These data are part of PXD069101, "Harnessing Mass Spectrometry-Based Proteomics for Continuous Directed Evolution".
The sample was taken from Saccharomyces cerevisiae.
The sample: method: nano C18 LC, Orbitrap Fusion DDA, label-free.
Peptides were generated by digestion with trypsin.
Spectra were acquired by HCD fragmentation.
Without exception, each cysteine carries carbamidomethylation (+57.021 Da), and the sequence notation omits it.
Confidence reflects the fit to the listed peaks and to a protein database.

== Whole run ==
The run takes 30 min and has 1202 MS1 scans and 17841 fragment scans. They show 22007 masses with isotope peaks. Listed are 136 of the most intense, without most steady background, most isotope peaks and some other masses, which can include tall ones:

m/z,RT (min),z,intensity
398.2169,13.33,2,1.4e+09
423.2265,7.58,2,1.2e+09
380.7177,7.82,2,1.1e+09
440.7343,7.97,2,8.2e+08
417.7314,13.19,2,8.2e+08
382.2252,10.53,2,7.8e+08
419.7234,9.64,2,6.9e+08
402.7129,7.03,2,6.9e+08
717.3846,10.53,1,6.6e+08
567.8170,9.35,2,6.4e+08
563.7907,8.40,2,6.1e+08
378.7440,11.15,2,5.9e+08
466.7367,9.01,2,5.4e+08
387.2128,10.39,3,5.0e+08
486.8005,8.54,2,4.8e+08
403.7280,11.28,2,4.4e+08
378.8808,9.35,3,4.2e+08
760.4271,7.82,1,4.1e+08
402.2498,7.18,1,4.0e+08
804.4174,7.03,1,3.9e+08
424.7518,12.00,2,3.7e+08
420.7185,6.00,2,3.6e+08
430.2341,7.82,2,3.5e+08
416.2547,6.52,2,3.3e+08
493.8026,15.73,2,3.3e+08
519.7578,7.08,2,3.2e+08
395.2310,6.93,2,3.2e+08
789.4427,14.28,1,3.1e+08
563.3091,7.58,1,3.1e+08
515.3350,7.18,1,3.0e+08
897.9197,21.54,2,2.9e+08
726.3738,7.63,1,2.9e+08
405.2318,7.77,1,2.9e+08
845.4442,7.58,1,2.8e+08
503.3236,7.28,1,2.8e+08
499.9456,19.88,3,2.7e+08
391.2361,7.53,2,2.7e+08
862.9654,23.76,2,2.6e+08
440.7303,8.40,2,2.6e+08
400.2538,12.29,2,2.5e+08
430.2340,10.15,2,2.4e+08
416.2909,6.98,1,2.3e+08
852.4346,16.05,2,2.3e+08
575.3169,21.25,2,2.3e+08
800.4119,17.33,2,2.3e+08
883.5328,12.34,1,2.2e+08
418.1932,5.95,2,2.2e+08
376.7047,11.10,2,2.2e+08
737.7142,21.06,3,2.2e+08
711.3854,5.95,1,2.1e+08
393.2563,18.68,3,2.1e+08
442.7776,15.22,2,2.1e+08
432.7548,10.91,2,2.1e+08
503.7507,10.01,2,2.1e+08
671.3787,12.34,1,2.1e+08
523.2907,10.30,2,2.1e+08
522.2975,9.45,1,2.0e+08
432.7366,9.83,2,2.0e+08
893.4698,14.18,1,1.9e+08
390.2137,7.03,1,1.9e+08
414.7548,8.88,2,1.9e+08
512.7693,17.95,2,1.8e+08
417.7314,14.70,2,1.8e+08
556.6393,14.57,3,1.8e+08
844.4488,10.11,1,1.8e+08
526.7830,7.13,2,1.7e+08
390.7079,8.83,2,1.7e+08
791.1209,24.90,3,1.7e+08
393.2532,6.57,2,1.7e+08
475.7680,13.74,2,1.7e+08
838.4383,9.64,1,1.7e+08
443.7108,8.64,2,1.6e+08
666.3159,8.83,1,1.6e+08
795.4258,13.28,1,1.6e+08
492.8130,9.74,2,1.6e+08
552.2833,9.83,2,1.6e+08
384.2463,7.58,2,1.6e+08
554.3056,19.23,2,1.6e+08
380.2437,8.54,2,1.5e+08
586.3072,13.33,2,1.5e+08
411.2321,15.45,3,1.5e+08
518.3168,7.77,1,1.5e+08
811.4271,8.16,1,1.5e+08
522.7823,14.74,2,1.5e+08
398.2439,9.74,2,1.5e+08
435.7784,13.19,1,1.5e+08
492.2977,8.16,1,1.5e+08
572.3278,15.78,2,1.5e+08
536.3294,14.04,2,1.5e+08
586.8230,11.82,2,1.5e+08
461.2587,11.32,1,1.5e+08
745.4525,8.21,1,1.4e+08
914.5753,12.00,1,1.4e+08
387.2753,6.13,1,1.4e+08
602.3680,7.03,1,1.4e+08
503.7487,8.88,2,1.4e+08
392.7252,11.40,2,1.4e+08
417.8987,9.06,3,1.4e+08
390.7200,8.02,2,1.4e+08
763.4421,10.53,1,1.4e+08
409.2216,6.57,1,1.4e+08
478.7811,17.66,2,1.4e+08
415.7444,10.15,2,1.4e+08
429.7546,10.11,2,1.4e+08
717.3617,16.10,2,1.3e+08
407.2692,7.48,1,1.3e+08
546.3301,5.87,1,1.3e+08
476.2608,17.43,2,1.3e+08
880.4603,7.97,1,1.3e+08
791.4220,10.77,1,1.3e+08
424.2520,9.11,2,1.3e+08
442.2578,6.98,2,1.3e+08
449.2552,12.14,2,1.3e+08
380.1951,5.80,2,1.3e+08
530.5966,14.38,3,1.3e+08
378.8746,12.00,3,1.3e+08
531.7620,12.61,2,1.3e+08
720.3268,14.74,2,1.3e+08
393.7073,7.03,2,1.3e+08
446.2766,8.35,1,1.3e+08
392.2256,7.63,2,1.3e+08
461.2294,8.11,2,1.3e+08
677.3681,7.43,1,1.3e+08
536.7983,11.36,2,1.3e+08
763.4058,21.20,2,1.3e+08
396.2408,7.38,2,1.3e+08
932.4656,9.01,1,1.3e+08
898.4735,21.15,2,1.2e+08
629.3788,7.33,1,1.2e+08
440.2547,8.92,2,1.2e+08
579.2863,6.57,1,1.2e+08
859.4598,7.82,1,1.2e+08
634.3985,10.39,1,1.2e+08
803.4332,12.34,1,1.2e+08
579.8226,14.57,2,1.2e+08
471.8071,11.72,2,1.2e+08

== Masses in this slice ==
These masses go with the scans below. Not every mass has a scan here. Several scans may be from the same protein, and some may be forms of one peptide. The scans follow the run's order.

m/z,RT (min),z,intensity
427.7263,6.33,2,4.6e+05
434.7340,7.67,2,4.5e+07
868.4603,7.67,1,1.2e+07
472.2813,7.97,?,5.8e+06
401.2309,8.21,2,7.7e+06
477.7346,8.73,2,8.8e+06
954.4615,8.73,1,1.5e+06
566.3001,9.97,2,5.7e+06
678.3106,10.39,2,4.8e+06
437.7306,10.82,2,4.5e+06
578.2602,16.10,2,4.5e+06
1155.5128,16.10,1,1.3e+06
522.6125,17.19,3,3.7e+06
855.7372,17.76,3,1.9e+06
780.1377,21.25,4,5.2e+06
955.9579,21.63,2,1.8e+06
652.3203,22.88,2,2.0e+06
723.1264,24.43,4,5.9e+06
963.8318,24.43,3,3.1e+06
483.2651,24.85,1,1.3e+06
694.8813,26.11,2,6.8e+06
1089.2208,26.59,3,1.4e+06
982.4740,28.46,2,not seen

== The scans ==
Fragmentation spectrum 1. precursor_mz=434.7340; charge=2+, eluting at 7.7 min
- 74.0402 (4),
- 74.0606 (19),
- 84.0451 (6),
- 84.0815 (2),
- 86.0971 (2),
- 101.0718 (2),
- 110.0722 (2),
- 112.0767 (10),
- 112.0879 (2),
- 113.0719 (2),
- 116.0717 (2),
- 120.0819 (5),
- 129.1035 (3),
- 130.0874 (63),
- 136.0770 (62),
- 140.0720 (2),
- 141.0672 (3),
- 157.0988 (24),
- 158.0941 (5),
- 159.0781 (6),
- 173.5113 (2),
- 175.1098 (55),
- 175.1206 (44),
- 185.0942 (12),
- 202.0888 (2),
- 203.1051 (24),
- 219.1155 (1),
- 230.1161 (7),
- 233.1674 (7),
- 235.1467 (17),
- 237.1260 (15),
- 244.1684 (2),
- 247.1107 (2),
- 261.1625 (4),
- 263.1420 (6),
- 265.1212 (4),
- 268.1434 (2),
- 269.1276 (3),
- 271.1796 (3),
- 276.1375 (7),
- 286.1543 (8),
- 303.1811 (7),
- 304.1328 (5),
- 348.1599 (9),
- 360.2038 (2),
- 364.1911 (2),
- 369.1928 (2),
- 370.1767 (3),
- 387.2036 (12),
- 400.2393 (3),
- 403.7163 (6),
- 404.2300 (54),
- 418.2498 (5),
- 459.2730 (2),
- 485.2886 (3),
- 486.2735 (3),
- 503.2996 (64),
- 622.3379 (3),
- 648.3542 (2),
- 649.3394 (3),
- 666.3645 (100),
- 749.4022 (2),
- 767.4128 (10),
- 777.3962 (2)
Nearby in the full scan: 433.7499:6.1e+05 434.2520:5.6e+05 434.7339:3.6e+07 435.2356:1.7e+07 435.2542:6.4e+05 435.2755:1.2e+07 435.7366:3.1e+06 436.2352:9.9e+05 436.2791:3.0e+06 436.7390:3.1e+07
Suggested sequence: TTYVTQR
Confidence: very strong
Fragment assignments: 175.1206 y1, 303.1811 y2, 404.2300 y3, 503.2996 y4, 666.3645 y5, 767.4128 y6, 203.1051 b2, 158.0941 y1-17, 286.1543 y2-17, 387.2036 y3-17, 485.2886 y4-18, 486.2735 y4-17, 648.3542 y5-18, 649.3394 y5-17, 749.4022 y6-18, 185.0942 b2-18, 348.1599 b3-18, 74.0606 a1, 175.1098 a2, 230.1161 internal-TQ, 235.1467 internal-YV-28, 237.1260 internal-TY-28, 247.1107 internal-TY-18, 263.1420 internal-YV, 265.1212 internal-TY, 364.1911 internal-TYV, 84.0451 imm. Q-17, 101.0718 imm. Q, 112.0879 imm. R-17, 136.0770 imm. Y

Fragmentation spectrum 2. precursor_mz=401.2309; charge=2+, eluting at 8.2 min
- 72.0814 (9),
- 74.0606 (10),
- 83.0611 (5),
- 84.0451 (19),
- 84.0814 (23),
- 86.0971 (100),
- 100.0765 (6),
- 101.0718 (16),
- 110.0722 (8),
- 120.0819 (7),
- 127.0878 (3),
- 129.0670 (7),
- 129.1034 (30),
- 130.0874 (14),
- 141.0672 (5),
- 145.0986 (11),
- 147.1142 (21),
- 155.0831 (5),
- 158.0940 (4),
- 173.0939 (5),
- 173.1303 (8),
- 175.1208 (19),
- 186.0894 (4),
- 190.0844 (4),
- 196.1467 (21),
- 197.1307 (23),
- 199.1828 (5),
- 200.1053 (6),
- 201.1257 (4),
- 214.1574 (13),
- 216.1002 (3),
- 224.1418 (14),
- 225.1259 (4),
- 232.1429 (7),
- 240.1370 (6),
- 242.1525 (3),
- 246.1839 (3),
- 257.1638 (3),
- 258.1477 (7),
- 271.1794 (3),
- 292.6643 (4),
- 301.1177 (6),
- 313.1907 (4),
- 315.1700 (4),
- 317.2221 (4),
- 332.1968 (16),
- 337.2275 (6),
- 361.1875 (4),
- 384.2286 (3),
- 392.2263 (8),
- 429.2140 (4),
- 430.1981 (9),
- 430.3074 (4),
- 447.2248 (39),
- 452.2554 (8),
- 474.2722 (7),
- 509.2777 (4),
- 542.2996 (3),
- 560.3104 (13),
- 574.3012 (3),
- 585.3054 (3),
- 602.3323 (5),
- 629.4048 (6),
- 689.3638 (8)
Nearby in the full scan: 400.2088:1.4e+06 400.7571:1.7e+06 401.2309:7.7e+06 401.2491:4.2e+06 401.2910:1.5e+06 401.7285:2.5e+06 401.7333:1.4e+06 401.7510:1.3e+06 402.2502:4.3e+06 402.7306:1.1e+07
Suggested sequence: unidentified

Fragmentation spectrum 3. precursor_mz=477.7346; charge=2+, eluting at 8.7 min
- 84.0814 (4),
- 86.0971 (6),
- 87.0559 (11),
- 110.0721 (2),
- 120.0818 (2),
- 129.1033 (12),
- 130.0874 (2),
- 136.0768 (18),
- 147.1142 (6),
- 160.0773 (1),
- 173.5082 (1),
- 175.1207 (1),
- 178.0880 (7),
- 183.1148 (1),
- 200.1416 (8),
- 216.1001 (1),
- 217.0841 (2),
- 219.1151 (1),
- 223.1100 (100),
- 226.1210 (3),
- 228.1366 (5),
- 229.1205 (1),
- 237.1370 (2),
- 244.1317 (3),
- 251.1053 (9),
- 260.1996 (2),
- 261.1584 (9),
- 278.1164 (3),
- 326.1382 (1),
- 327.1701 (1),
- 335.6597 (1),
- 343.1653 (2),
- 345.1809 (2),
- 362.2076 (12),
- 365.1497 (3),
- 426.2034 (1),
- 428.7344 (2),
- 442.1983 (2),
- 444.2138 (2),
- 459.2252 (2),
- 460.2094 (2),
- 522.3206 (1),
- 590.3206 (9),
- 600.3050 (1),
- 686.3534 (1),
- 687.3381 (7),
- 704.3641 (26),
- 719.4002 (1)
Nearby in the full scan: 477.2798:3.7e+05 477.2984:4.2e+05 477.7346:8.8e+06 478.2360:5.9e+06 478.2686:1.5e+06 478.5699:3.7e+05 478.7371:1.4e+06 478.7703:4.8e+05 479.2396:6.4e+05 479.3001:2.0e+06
Suggested sequence: SYNIDTNK
Confidence: very strong
Fragment assignments: 147.1142 y1, 261.1584 y2, 362.2076 y3, 590.3206 y5, 704.3641 y6, 251.1053 b2, 365.1497 b3, 129.1033 y1-18, 130.0874 y1-17, 244.1317 y2-17, 345.1809 y3-17, 459.2252 y4-18, 460.2094 y4-17, 686.3534 y6-18, 687.3381 y6-17, 223.1100 a2, 200.1416 internal-NI-28, 216.1001 internal-TN, 217.0841 internal-DT, 228.1366 internal-NI, 229.1205 internal-ID, 278.1164 internal-YN, 343.1653 internal-NID, 444.2138 internal-NIDT, 84.0814 imm. K-17, 86.0971 imm. L/I, 87.0559 imm. N, 136.0768 imm. Y

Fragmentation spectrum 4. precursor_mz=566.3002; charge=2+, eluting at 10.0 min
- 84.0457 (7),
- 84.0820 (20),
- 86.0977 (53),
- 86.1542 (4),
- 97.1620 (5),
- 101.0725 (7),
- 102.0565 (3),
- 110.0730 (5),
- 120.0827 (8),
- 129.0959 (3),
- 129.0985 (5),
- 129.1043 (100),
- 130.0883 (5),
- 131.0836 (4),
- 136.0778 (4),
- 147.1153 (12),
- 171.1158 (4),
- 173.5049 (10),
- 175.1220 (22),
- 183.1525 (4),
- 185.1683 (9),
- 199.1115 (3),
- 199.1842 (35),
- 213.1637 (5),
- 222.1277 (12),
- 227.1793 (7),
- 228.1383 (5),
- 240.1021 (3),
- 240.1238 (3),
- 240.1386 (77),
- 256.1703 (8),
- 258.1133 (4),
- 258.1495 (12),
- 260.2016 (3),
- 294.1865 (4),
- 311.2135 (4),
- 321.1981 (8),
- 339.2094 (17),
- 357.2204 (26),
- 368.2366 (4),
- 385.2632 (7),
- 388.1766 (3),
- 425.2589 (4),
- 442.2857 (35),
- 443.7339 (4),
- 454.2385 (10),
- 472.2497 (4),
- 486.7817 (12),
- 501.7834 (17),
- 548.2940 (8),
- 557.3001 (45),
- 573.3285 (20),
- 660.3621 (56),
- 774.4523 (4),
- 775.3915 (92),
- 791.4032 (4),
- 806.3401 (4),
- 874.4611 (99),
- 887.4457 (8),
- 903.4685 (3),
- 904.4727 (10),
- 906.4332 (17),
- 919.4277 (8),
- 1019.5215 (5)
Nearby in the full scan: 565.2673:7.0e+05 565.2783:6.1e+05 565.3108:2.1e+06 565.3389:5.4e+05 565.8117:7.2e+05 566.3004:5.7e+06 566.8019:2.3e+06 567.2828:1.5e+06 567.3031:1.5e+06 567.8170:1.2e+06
Suggested sequence: EKVDSMGPIR
Confidence: very strong
Fragment assignments: 175.1220 y1, 385.2632 y3, 442.2857 y4, 573.3285 y5, 660.3621 y6, 775.3915 y7, 874.4611 y8, 501.7834 y9^2, 258.1495 b2, 357.2204 b3, 472.2497 b4, 368.2366 y3-17, 425.2589 y4-17, 240.1386 b2-18, 339.2094 b3-18, 454.2385 b4-18, 102.0565 a1, 557.3001 prec-18^2, 84.0457 imm. E-18, 84.0820 imm. K-17, 86.0977 imm. L/I

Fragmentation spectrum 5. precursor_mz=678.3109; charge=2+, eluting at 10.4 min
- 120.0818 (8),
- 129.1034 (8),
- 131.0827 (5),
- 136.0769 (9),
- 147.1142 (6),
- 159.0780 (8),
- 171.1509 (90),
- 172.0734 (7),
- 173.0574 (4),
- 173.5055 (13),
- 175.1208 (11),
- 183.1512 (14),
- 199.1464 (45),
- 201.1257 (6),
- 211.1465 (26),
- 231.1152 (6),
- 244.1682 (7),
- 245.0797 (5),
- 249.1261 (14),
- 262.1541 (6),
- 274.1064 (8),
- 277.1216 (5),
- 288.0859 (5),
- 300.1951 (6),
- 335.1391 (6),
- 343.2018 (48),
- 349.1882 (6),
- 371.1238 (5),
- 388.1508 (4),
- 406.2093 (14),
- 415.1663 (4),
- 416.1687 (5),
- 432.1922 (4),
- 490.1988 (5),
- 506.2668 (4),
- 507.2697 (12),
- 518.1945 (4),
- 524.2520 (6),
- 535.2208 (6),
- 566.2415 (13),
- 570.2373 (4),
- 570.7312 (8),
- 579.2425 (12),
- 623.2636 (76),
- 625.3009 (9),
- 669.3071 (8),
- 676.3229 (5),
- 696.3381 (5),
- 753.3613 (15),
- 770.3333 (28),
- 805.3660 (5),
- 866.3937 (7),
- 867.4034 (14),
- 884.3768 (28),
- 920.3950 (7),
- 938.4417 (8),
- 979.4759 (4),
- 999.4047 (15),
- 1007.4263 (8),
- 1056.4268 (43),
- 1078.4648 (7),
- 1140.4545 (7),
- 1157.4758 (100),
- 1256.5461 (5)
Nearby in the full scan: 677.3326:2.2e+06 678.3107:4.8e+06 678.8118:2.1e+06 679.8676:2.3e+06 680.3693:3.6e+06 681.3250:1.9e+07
Suggested sequence: VVTGDNFGCGSSR
Confidence: very strong
Fragment assignments: 175.1208 y1, 262.1541 y2, 349.1882 y3, 406.2093 y4, 566.2415 y5, 623.2636 y6, 770.3333 y7, 884.3768 y8, 999.4047 y9, 1056.4268 y10, 1157.4758 y11, 579.2425 y11^2, 1256.5461 y12, 199.1464 b2, 300.1951 b3, 1140.4545 y11-17, 570.2373 y11-18^2, 570.7312 y11-17^2, 171.1509 a2, 669.3071 prec-18^2, 131.0827 internal-TG-28, 159.0780 internal-TG, 173.0574 internal-GD, 201.1257 internal-VT, 274.1064 internal-TGD, 388.1508 internal-TGDN, 120.0818 imm. F

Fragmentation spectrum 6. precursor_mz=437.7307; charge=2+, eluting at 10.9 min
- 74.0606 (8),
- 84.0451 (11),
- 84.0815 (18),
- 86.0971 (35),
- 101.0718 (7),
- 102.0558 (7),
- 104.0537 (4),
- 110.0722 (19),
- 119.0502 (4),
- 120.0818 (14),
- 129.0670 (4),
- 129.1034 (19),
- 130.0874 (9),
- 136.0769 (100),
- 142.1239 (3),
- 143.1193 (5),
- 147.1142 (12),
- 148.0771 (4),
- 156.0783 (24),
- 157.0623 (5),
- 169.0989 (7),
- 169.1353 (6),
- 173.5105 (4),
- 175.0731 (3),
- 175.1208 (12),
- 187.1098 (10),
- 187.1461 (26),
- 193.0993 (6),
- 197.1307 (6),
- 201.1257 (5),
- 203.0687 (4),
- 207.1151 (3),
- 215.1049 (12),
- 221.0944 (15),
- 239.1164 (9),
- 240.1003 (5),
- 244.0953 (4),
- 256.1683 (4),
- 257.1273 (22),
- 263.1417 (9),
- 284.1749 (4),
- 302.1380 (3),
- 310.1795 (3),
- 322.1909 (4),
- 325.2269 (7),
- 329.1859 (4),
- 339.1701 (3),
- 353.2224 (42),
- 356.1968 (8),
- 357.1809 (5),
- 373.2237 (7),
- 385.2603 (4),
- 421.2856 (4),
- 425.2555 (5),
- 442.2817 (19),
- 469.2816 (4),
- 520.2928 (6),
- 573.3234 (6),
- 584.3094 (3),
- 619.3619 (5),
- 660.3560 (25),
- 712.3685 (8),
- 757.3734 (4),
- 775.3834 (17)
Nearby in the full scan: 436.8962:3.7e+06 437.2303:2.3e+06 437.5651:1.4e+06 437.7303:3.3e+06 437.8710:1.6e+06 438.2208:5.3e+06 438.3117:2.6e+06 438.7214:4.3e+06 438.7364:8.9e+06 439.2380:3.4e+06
Against scan 4, the neutral mass is about 257.14 Da lighter. Shared peaks include that scan's y1, y3, y4, y5, y6 and y7. Shifted by that mass: scan 4's b4 to 215.1049 (b2 here).
Suggested sequence: VDSMGPIR
Confidence: very strong
Fragment assignments: 175.1208 y1, 385.2603 y3, 442.2817 y4, 573.3234 y5, 660.3560 y6, 775.3834 y7, 215.1049 b2, 302.1380 b3, 425.2555 y4-17, 757.3734 y7-18, 187.1098 a2, 86.0971 imm. L/I, 104.0537 imm. M

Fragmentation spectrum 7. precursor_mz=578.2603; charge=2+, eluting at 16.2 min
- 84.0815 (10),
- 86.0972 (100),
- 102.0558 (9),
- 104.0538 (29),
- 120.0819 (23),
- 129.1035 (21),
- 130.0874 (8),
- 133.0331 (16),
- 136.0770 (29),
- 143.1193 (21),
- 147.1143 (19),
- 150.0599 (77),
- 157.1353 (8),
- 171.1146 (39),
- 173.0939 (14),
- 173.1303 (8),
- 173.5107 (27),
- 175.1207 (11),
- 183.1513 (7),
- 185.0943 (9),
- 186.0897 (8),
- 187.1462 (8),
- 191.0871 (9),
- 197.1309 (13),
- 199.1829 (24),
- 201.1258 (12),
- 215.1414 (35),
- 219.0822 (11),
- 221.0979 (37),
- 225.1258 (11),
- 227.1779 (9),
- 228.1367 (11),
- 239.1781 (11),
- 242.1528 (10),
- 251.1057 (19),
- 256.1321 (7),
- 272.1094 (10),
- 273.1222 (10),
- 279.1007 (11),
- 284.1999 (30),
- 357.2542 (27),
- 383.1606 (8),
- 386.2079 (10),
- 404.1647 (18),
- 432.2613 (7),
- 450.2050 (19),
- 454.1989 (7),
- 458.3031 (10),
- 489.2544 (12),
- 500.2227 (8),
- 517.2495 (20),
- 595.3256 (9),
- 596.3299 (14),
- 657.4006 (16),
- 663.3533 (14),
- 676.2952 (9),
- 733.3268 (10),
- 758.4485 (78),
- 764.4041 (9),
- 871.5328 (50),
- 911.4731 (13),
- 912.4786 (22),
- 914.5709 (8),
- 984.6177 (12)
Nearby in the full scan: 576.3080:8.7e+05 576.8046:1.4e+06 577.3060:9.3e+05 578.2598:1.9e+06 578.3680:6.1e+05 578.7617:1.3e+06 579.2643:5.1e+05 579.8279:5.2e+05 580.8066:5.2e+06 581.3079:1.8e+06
Suggested sequence: MSANISETTAM
Confidence: very strong
Fragment assignments: 150.0599 y1, 221.0979 y2, 219.0822 b2, 404.1647 b4, 517.2495 b5, 733.3268 b7, 272.1094 b3-18, 500.2227 b5-17, 191.0871 a2, 489.2544 a5, 273.1222 internal-SAN, 386.2079 internal-SANI, 86.0972 imm. L/I, 102.0558 imm. E, 104.0538 imm. M

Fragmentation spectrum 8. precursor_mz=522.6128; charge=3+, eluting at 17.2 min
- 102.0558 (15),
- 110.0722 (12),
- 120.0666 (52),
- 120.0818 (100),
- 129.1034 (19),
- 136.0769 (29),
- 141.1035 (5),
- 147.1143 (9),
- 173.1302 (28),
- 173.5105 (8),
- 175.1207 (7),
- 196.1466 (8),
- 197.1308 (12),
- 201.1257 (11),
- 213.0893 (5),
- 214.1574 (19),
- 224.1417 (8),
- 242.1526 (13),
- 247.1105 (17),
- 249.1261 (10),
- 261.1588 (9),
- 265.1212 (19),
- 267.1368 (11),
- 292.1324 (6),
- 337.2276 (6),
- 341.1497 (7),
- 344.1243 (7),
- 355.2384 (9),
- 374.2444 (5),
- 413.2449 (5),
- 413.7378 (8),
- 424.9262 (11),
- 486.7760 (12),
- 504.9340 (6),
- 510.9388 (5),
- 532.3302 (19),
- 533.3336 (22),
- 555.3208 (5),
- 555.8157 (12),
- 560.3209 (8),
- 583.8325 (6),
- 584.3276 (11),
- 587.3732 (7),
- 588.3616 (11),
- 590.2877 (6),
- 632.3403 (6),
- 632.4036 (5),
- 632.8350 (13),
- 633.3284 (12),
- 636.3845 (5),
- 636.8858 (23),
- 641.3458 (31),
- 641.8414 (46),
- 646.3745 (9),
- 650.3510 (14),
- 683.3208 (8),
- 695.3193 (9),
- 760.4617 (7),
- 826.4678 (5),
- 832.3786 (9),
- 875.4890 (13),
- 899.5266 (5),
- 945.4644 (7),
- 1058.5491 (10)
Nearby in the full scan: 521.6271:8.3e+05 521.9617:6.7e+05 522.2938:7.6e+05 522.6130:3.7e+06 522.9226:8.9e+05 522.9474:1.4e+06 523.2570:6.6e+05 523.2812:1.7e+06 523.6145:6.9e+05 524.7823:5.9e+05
Suggested sequence: QLLLHHTLGNGDFT
Confidence: moderate
Fragment assignments: 120.0666 y1, 267.1368 y2, 242.1526 b2, 355.2384 b3, 650.3510 b12^2, 102.0558 y1-18, 249.1261 y2-18, 224.1417 b2-18, 337.2276 b3-18, 587.3732 b5-18, 588.3616 b5-17, 826.4678 b7-17, 413.2449 b7-18^2, 413.7378 b7-17^2, 555.3208 b10-18^2, 555.8157 b10-17^2, 583.8325 b11-18^2, 584.3276 b11-17^2, 641.3458 b12-18^2, 641.8414 b12-17^2, 214.1574 a2, 344.1243 internal-GNGD, 110.0722 imm. H, 120.0818 imm. F

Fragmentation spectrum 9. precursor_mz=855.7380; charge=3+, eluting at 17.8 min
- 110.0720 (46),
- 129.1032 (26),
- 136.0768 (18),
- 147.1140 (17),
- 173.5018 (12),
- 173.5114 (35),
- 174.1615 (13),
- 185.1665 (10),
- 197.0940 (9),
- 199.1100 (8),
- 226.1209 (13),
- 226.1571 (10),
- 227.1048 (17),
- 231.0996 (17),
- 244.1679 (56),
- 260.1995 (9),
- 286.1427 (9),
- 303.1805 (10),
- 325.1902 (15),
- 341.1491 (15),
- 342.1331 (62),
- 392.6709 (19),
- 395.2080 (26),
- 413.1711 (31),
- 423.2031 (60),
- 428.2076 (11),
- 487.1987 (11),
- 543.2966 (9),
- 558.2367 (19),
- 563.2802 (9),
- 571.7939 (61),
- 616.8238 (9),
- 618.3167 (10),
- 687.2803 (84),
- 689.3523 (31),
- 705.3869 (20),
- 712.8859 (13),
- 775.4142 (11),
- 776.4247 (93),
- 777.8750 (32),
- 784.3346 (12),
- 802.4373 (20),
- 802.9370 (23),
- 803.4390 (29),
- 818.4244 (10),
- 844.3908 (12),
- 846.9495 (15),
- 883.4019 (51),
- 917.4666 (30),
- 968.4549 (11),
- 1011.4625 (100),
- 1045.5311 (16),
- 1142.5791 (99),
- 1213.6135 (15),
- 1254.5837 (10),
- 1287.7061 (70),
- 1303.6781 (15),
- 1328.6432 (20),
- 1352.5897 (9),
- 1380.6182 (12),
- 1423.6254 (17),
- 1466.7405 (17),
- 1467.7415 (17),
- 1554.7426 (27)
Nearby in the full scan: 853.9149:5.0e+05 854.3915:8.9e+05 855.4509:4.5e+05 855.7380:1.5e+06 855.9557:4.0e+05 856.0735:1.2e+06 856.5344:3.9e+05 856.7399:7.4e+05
Suggested sequence: AYDHAEPVQPEDAPQDIANDELK
Confidence: very strong
Fragment assignments: 147.1140 y1, 260.1995 y2, 618.3167 y5, 689.3523 y6, 802.4373 y7, 917.4666 y8, 1045.5311 y9, 1142.5791 y10, 571.7939 y10^2, 1213.6135 y11, 1328.6432 y12, 1554.7426 y14, 777.8750 y14^2, 487.1987 b4, 558.2367 b5, 687.2803 b6, 784.3346 b7, 392.6709 b7^2, 883.4019 b8, 1011.4625 b9, 1352.5897 b12, 1423.6254 b13, 129.1032 y1-18, 563.2802 y10-17^2, 199.1100 internal-EP-28, 226.1209 internal-QP, 227.1048 internal-EP, 325.1902 internal-PVQ, 341.1491 internal-PQD, 342.1331 internal-PED, 413.1711 internal-PEDA, 110.0720 imm. H, 136.0768 imm. Y

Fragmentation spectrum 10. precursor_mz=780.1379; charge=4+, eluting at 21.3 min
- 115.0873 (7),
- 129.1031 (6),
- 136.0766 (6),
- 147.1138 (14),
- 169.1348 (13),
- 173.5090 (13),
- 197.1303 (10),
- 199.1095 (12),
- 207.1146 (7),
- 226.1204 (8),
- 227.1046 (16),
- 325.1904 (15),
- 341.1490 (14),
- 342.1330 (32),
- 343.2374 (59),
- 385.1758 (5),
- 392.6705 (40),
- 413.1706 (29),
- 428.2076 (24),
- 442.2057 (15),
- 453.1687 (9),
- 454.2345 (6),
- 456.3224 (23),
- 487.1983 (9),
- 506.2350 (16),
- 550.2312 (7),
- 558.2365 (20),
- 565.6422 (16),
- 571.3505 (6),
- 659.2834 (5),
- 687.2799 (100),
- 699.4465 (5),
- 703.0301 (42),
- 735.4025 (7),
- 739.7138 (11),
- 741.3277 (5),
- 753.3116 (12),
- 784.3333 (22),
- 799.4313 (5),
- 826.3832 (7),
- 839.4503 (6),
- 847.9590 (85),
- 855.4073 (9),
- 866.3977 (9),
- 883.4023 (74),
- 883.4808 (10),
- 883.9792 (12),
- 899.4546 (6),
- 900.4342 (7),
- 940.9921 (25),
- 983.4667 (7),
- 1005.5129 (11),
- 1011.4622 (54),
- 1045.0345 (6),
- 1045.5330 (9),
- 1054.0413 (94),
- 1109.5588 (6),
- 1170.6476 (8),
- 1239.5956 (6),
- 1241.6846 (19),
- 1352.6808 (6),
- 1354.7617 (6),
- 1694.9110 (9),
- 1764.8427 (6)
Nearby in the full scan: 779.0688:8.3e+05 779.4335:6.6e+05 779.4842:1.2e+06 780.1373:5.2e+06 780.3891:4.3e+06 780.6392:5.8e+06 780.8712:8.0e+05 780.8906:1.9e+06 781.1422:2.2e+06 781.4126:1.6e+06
Against scan 9, the neutral mass is about 552.33 Da heavier. Recurring here: that scan's b4, b5, b6, b7, b7^2, b8, b9 and y1. Shifted by that mass, divided by the ion's charge: scan 9's y5 to 1170.6476 (y10 here), y6 to 1241.6846 (y11 here), y7 to 1354.7617 (y12 here), y10 to 1694.9110 (y15 here), y10^2 to 847.9590 (y15^2 here).
Suggested sequence: AYDHAEPVQPEDAPQDIANDELKDIPVK
Confidence: very strong
Fragment assignments: 147.1138 y1, 343.2374 y3, 456.3224 y4, 571.3505 y5, 699.4465 y6, 1170.6476 y10, 1241.6846 y11, 1354.7617 y12, 735.4025 y13^2, 799.4313 y14^2, 1694.9110 y15, 847.9590 y15^2, 565.6422 y15^3, 883.4808 y16^2, 940.9921 y17^2, 1005.5129 y18^2, 1054.0413 y19^2, 703.0301 y19^3, 487.1983 b4, 558.2365 b5, 687.2799 b6, 784.3333 b7, 392.6705 b7^2, 883.4023 b8, 442.2057 b8^2, 1011.4622 b9, 506.2350 b9^2, 129.1031 y1-18, 839.4503 y15-17^2, 1045.0345 y19-18^2, 1045.5330 y19-17^2, 1109.5588 y20-17^2, 207.1146 a2, 659.2834 a6, 855.4073 a8, 983.4667 a9, 169.1348 internal-PV-28, 197.1303 internal-PV, 199.1095 internal-EP-28, 226.1204 internal-QP, 227.1046 internal-EP, 325.1904 internal-PVQ, 341.1490 internal-PQD, 342.1330 internal-PED, 413.1706 internal-PEDA, 454.2345 internal-EPVQ, 136.0766 imm. Y, 883.9792 y16^2 isotope

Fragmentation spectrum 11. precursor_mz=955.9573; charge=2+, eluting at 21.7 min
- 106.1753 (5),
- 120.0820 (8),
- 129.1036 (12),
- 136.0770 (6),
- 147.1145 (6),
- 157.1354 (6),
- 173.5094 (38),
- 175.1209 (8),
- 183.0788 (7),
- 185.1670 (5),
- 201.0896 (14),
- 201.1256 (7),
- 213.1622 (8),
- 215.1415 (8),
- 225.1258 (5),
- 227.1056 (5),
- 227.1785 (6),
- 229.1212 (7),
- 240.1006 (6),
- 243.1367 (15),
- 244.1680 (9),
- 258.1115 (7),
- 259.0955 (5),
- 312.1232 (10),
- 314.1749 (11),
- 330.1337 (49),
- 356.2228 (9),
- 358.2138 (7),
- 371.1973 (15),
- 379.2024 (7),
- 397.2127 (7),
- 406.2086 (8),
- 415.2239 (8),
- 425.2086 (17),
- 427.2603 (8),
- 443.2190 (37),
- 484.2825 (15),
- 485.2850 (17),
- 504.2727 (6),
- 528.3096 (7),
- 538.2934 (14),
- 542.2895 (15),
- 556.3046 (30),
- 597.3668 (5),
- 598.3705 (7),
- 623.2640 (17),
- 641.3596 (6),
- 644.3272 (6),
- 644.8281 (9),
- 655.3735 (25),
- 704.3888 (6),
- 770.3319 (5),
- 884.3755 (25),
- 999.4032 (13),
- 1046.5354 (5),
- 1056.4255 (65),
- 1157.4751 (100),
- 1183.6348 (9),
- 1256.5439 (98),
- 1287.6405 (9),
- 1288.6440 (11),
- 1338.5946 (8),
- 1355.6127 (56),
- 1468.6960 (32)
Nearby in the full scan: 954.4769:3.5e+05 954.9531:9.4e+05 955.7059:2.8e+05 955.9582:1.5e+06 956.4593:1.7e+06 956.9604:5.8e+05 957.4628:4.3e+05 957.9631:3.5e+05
Against scan 5, this peptide measures about 555.29 Da heavier. The peaks in common include scan 5's y4, y6, y7, y8, y9, y10, y11 and y12.
Suggested sequence: EAEILVVTGDNFGCGSSR
Confidence: very strong
Fragment assignments: 175.1209 y1, 406.2086 y4, 623.2640 y6, 770.3319 y7, 884.3755 y8, 999.4032 y9, 1056.4255 y10, 1157.4751 y11, 1256.5439 y12, 1355.6127 y13, 1468.6960 y14, 201.0896 b2, 330.1337 b3, 443.2190 b4, 556.3046 b5, 655.3735 b6, 1288.6440 b12, 1338.5946 y13-17, 183.0788 b2-18, 312.1232 b3-18, 425.2086 b4-18, 538.2934 b5-18, 415.2239 a4, 528.3096 a5, 185.1670 internal-LV-28, 201.1256 internal-VT, 213.1622 internal-LV, 215.1415 internal-EI-28, 225.1258 internal-EI-18, 227.1785 internal-IL, 243.1367 internal-EI, 314.1749 internal-AEI, 356.2228 internal-EIL, 427.2603 internal-AEIL, 120.0820 imm. F

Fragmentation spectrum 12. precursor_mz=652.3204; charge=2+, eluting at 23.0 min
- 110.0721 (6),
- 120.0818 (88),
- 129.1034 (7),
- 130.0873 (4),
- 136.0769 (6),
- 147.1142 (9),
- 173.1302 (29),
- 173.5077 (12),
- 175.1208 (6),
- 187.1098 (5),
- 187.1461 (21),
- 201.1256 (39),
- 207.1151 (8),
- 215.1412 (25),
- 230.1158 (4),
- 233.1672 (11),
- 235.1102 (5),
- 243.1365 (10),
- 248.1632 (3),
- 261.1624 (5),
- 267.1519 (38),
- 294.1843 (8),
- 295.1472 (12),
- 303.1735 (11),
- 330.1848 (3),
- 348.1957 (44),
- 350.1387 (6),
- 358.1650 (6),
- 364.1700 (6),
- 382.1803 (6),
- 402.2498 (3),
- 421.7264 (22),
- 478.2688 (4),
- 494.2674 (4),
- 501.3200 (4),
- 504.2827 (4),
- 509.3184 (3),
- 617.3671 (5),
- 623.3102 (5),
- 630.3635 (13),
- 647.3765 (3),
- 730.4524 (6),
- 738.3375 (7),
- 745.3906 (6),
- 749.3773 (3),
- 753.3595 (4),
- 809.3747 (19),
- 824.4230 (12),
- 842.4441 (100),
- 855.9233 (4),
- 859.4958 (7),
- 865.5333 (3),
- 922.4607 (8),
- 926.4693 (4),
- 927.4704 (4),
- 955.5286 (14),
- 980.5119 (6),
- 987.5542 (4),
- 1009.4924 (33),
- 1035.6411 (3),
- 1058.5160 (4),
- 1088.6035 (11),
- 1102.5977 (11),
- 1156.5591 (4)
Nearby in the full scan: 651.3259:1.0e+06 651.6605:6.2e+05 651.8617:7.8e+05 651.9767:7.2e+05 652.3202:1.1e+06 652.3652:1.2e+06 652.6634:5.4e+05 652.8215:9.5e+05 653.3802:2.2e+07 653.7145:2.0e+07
Suggested sequence: FFSLADEAEFK
Confidence: very strong
Fragment assignments: 147.1142 y1, 294.1843 y2, 494.2674 y4, 623.3102 y5, 738.3375 y6, 809.3747 y7, 922.4607 y8, 1009.4924 y9, 1156.5591 y10, 295.1472 b2, 382.1803 b3, 129.1034 y1-18, 130.0873 y1-17, 364.1700 b3-18, 267.1519 a2, 330.1848 internal-FSL-18, 348.1957 internal-FSL, 120.0818 imm. F

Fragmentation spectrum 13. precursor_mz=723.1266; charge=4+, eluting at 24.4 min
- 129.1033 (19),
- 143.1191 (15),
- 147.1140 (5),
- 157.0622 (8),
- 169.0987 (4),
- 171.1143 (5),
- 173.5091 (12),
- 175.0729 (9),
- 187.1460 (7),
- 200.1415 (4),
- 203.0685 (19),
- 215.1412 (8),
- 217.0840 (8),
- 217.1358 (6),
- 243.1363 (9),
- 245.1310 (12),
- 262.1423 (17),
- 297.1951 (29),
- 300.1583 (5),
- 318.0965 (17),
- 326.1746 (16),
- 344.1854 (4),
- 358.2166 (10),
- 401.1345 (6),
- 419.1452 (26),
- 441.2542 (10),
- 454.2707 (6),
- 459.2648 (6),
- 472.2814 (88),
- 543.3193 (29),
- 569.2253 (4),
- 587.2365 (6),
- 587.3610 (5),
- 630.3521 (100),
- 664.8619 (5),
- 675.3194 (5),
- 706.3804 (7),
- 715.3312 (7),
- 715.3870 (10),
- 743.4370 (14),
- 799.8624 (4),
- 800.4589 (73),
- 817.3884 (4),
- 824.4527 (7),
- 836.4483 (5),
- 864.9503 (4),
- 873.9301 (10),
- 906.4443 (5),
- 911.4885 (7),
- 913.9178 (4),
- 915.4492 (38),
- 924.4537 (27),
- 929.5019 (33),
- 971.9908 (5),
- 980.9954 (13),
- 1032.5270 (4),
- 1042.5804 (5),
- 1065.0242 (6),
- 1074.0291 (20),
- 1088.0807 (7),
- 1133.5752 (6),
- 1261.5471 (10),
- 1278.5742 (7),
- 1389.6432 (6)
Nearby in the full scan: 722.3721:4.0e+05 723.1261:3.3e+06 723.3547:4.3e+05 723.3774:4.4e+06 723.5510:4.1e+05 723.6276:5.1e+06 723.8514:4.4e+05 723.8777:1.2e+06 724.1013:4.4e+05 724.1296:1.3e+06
Suggested sequence: SDDTPAKPSSSGMKPFLTLEGISAPLDK
Confidence: very strong
Fragment assignments: 147.1140 y1, 262.1423 y2, 472.2814 y4, 543.3193 y5, 630.3521 y6, 743.4370 y7, 800.4589 y8, 929.5019 y9, 1042.5804 y10, 1088.0807 y21^2, 824.4527 y24^3, 203.0685 b2, 318.0965 b3, 419.1452 b4, 587.2365 b6, 715.3312 b7, 1261.5471 b13, 1389.6432 b14, 817.3884 b16^2, 873.9301 b17^2, 924.4537 b18^2, 980.9954 b19^2, 1074.0291 b21^2, 129.1033 y1-18, 454.2707 y4-18, 911.4885 y9-18, 401.1345 b4-18, 569.2253 b6-18, 915.4492 b18-18^2, 971.9908 b19-18^2, 1065.0242 b21-18^2, 175.0729 a2, 143.1191 internal-GI-28, 169.0987 internal-PA, 171.1143 internal-GI, 187.1460 internal-LT-28, 200.1415 internal-AK, 215.1412 internal-LT, 217.0840 internal-DT, 217.1358 internal-PF-28, 243.1363 internal-LE, 245.1310 internal-PF, 297.1951 internal-PAK, 300.1583 internal-LEG, 326.1746 internal-PLD, 344.1854 internal-TLE, 358.2166 internal-PFL, 459.2648 internal-PFLT

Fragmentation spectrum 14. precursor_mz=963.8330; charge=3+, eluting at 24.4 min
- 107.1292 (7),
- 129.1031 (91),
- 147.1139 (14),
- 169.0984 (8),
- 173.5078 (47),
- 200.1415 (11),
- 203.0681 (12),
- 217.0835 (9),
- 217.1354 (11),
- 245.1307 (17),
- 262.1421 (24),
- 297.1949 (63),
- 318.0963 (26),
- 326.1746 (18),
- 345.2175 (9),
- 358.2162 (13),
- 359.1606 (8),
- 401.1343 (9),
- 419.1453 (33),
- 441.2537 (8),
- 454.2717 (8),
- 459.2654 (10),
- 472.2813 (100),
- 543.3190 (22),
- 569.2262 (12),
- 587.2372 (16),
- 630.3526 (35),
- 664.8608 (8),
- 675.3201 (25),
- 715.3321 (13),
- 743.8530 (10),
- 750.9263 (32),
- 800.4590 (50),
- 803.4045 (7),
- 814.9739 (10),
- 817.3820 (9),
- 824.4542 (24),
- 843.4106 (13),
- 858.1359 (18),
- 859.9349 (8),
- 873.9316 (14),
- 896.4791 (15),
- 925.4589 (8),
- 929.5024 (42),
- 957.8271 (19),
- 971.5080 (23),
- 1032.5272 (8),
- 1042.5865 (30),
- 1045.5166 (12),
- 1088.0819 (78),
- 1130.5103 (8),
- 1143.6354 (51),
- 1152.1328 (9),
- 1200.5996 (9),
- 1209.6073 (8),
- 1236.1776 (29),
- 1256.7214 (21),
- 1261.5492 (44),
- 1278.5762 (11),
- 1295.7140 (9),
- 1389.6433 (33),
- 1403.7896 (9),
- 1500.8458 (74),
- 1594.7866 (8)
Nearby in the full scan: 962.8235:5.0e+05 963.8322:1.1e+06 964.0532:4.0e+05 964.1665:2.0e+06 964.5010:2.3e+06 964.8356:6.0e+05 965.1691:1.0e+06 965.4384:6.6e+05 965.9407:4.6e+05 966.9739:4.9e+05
The same neutral mass as scan 13, in a different charge state and at about the same time. The peaks in common include that scan's y2, y4, y5, y6, y8, y9, y10 and y21^2.
Suggested sequence: SDDTPAKPSSSGMKPFLTLEGISAPLDK
Confidence: very strong
Fragment assignments: 147.1139 y1, 262.1421 y2, 472.2813 y4, 543.3190 y5, 630.3526 y6, 800.4590 y8, 929.5024 y9, 1042.5865 y10, 1143.6354 y11, 1256.7214 y12, 1403.7896 y13, 1500.8458 y14, 750.9263 y14^2, 814.9739 y15^2, 1088.0819 y21^2, 1152.1328 y22^2, 1236.1776 y24^2, 858.1359 y25^3, 896.4791 y26^3, 203.0681 b2, 318.0963 b3, 419.1453 b4, 587.2372 b6, 715.3321 b7, 1130.5103 b12, 1261.5492 b13, 1389.6433 b14, 743.8530 b15^2, 817.3820 b16^2, 873.9316 b17^2, 1045.5166 b20^2, 1209.6073 b24^2, 129.1031 y1-18, 454.2717 y4-18, 401.1343 b4-18, 569.2262 b6-18, 1200.5996 b24-18^2, 957.8271 prec-18^3, 169.0984 internal-PA, 200.1415 internal-AK, 217.0835 internal-DT, 217.1354 internal-PF-28, 245.1307 internal-PF, 297.1949 internal-PAK, 326.1746 internal-PLD, 358.2162 internal-PFL, 359.1606 internal-PSSS, 459.2654 internal-PFLT

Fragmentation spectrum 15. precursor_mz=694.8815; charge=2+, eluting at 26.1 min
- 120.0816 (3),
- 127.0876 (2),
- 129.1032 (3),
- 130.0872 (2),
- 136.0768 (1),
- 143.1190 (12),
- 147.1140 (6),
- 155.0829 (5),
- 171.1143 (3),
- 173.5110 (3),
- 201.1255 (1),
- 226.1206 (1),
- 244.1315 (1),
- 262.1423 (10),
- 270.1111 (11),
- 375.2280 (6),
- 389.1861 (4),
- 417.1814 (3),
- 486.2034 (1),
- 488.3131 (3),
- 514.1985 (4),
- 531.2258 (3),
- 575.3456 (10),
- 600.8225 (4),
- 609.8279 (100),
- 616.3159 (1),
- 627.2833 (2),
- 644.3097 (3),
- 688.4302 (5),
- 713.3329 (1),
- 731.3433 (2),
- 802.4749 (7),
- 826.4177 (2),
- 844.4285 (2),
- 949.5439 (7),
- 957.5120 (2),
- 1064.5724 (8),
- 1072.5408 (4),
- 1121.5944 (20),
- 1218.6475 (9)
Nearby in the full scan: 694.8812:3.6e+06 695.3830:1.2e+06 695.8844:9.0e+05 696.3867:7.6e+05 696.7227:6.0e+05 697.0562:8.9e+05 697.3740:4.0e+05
Suggested sequence: GLPGDFNLSLLDK
Confidence: very strong
Fragment assignments: 147.1140 y1, 262.1423 y2, 375.2280 y3, 488.3131 y4, 575.3456 y5, 688.4302 y6, 802.4749 y7, 949.5439 y8, 1064.5724 y9, 1121.5944 y10, 1218.6475 y11, 609.8279 y11^2, 171.1143 b2, 129.1032 y1-18, 130.0872 y1-17, 244.1315 y2-18, 600.8225 y11-18^2, 143.1190 a2, 127.0876 internal-PG-28, 155.0829 internal-PG, 201.1255 internal-LS, 270.1111 internal-PGD, 417.1814 internal-PGDF, 531.2258 internal-PGDFN, 644.3097 internal-PGDFNL, 120.0816 imm. F

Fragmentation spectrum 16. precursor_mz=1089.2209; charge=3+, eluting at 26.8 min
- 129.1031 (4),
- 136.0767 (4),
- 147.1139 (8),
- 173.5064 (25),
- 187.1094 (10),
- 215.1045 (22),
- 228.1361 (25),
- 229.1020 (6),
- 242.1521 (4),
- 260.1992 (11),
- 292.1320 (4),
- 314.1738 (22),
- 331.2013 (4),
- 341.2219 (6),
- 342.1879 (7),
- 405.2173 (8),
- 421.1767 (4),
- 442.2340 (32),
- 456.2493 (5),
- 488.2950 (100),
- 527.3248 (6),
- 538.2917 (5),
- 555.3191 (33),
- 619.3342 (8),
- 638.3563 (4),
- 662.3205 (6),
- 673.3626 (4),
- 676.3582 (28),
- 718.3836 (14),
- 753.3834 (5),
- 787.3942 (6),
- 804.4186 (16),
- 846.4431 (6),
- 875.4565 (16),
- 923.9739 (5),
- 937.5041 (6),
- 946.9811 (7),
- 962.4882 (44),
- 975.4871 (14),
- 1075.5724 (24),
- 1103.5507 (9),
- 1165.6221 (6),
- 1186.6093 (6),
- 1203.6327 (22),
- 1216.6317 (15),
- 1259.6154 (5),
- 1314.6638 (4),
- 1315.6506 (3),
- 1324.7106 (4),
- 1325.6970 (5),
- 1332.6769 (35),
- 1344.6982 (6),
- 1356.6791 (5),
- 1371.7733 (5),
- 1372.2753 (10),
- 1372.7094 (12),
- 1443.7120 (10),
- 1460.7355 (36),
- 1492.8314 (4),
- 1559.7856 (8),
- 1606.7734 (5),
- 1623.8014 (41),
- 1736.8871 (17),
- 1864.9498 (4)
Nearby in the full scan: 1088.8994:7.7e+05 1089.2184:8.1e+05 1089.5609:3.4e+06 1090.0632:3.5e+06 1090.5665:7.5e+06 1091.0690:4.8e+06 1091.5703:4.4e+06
Suggested sequence: unidentified

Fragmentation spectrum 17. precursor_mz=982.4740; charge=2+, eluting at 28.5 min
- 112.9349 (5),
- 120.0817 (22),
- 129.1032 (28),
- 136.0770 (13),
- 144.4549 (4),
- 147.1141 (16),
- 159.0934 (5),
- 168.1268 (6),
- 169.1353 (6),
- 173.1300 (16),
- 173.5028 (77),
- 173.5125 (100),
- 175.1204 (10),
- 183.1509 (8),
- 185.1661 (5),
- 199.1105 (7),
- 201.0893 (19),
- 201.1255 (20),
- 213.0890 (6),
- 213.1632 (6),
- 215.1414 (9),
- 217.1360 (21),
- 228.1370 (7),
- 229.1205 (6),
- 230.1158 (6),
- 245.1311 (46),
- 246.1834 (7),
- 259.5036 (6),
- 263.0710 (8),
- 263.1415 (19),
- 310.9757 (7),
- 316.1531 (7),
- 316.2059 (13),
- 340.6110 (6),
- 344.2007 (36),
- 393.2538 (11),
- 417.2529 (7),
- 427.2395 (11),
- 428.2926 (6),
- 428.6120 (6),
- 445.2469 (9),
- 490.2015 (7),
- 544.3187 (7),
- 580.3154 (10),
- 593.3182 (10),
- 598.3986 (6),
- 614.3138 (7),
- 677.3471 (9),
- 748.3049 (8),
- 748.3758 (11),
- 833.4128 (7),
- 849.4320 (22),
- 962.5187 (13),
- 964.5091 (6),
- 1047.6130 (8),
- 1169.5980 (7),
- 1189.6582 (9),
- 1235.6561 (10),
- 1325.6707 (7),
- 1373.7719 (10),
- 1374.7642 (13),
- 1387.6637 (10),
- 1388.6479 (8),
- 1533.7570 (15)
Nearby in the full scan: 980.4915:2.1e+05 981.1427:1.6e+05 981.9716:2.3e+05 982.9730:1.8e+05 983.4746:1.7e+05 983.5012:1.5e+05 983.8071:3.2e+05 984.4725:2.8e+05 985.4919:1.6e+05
Suggested sequence: unknown

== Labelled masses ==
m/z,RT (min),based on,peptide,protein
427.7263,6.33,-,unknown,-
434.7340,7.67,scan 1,TTYVTQR,PDC1
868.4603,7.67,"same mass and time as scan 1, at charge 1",TTYVTQR,PDC1
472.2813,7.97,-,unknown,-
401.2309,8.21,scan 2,unknown,-
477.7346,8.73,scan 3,SYNIDTNK,ERG13
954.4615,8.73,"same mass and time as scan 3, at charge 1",SYNIDTNK,ERG13
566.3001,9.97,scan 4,EKVDSMGPIR,ARO2
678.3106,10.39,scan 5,VVTGDNFGCGSSR,LEU1
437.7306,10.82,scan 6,VDSMGPIR,ARO2
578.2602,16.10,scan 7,MSANISETTAM,PDC1 (or a close relative)
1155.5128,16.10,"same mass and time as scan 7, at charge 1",MSANISETTAM,PDC1 (or a close relative)
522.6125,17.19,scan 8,QLLLHHTLGNGDFT (uncertain),"PDC1 (or a close relative), if the peptide is right"
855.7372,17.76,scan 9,AYDHAEPVQPEDAPQDIANDELK,LEU1
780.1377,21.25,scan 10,AYDHAEPVQPEDAPQDIANDELKDIPVK,LEU1
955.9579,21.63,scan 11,EAEILVVTGDNFGCGSSR,LEU1
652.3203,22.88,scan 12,FFSLADEAEFK,DAL2
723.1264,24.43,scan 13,SDDTPAKPSSSGMKPFLTLEGISAPLDK,LEU1
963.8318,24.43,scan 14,SDDTPAKPSSSGMKPFLTLEGISAPLDK,LEU1
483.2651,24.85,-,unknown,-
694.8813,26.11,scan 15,GLPGDFNLSLLDK,PDC1 (or a close relative)
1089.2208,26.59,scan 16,unknown,-
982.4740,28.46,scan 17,unknown,-

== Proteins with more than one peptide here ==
- Scans 1, 7 and 15: 3 peptides of Pyruvate decarboxylase isozyme 1 (PDC1, P06169). These scans cover residues 24-36, 128-138 and 155-161 of its 563 residues. 2 of the peptides could also come from a close relative. Scan 8 may belong here too.
- Scans 4 and 6: 2 peptides of Chorismate synthase ARO2 (ARO2, P28777). These scans cover residues 182-191 of its 376 residues.
- Scans 5, 9, 10, 11, 13 and 14: 5 peptides of 3-isopropylmalate dehydratase (LEU1, P07264). These scans cover residues 505-560 and 614-631 of its 779 residues.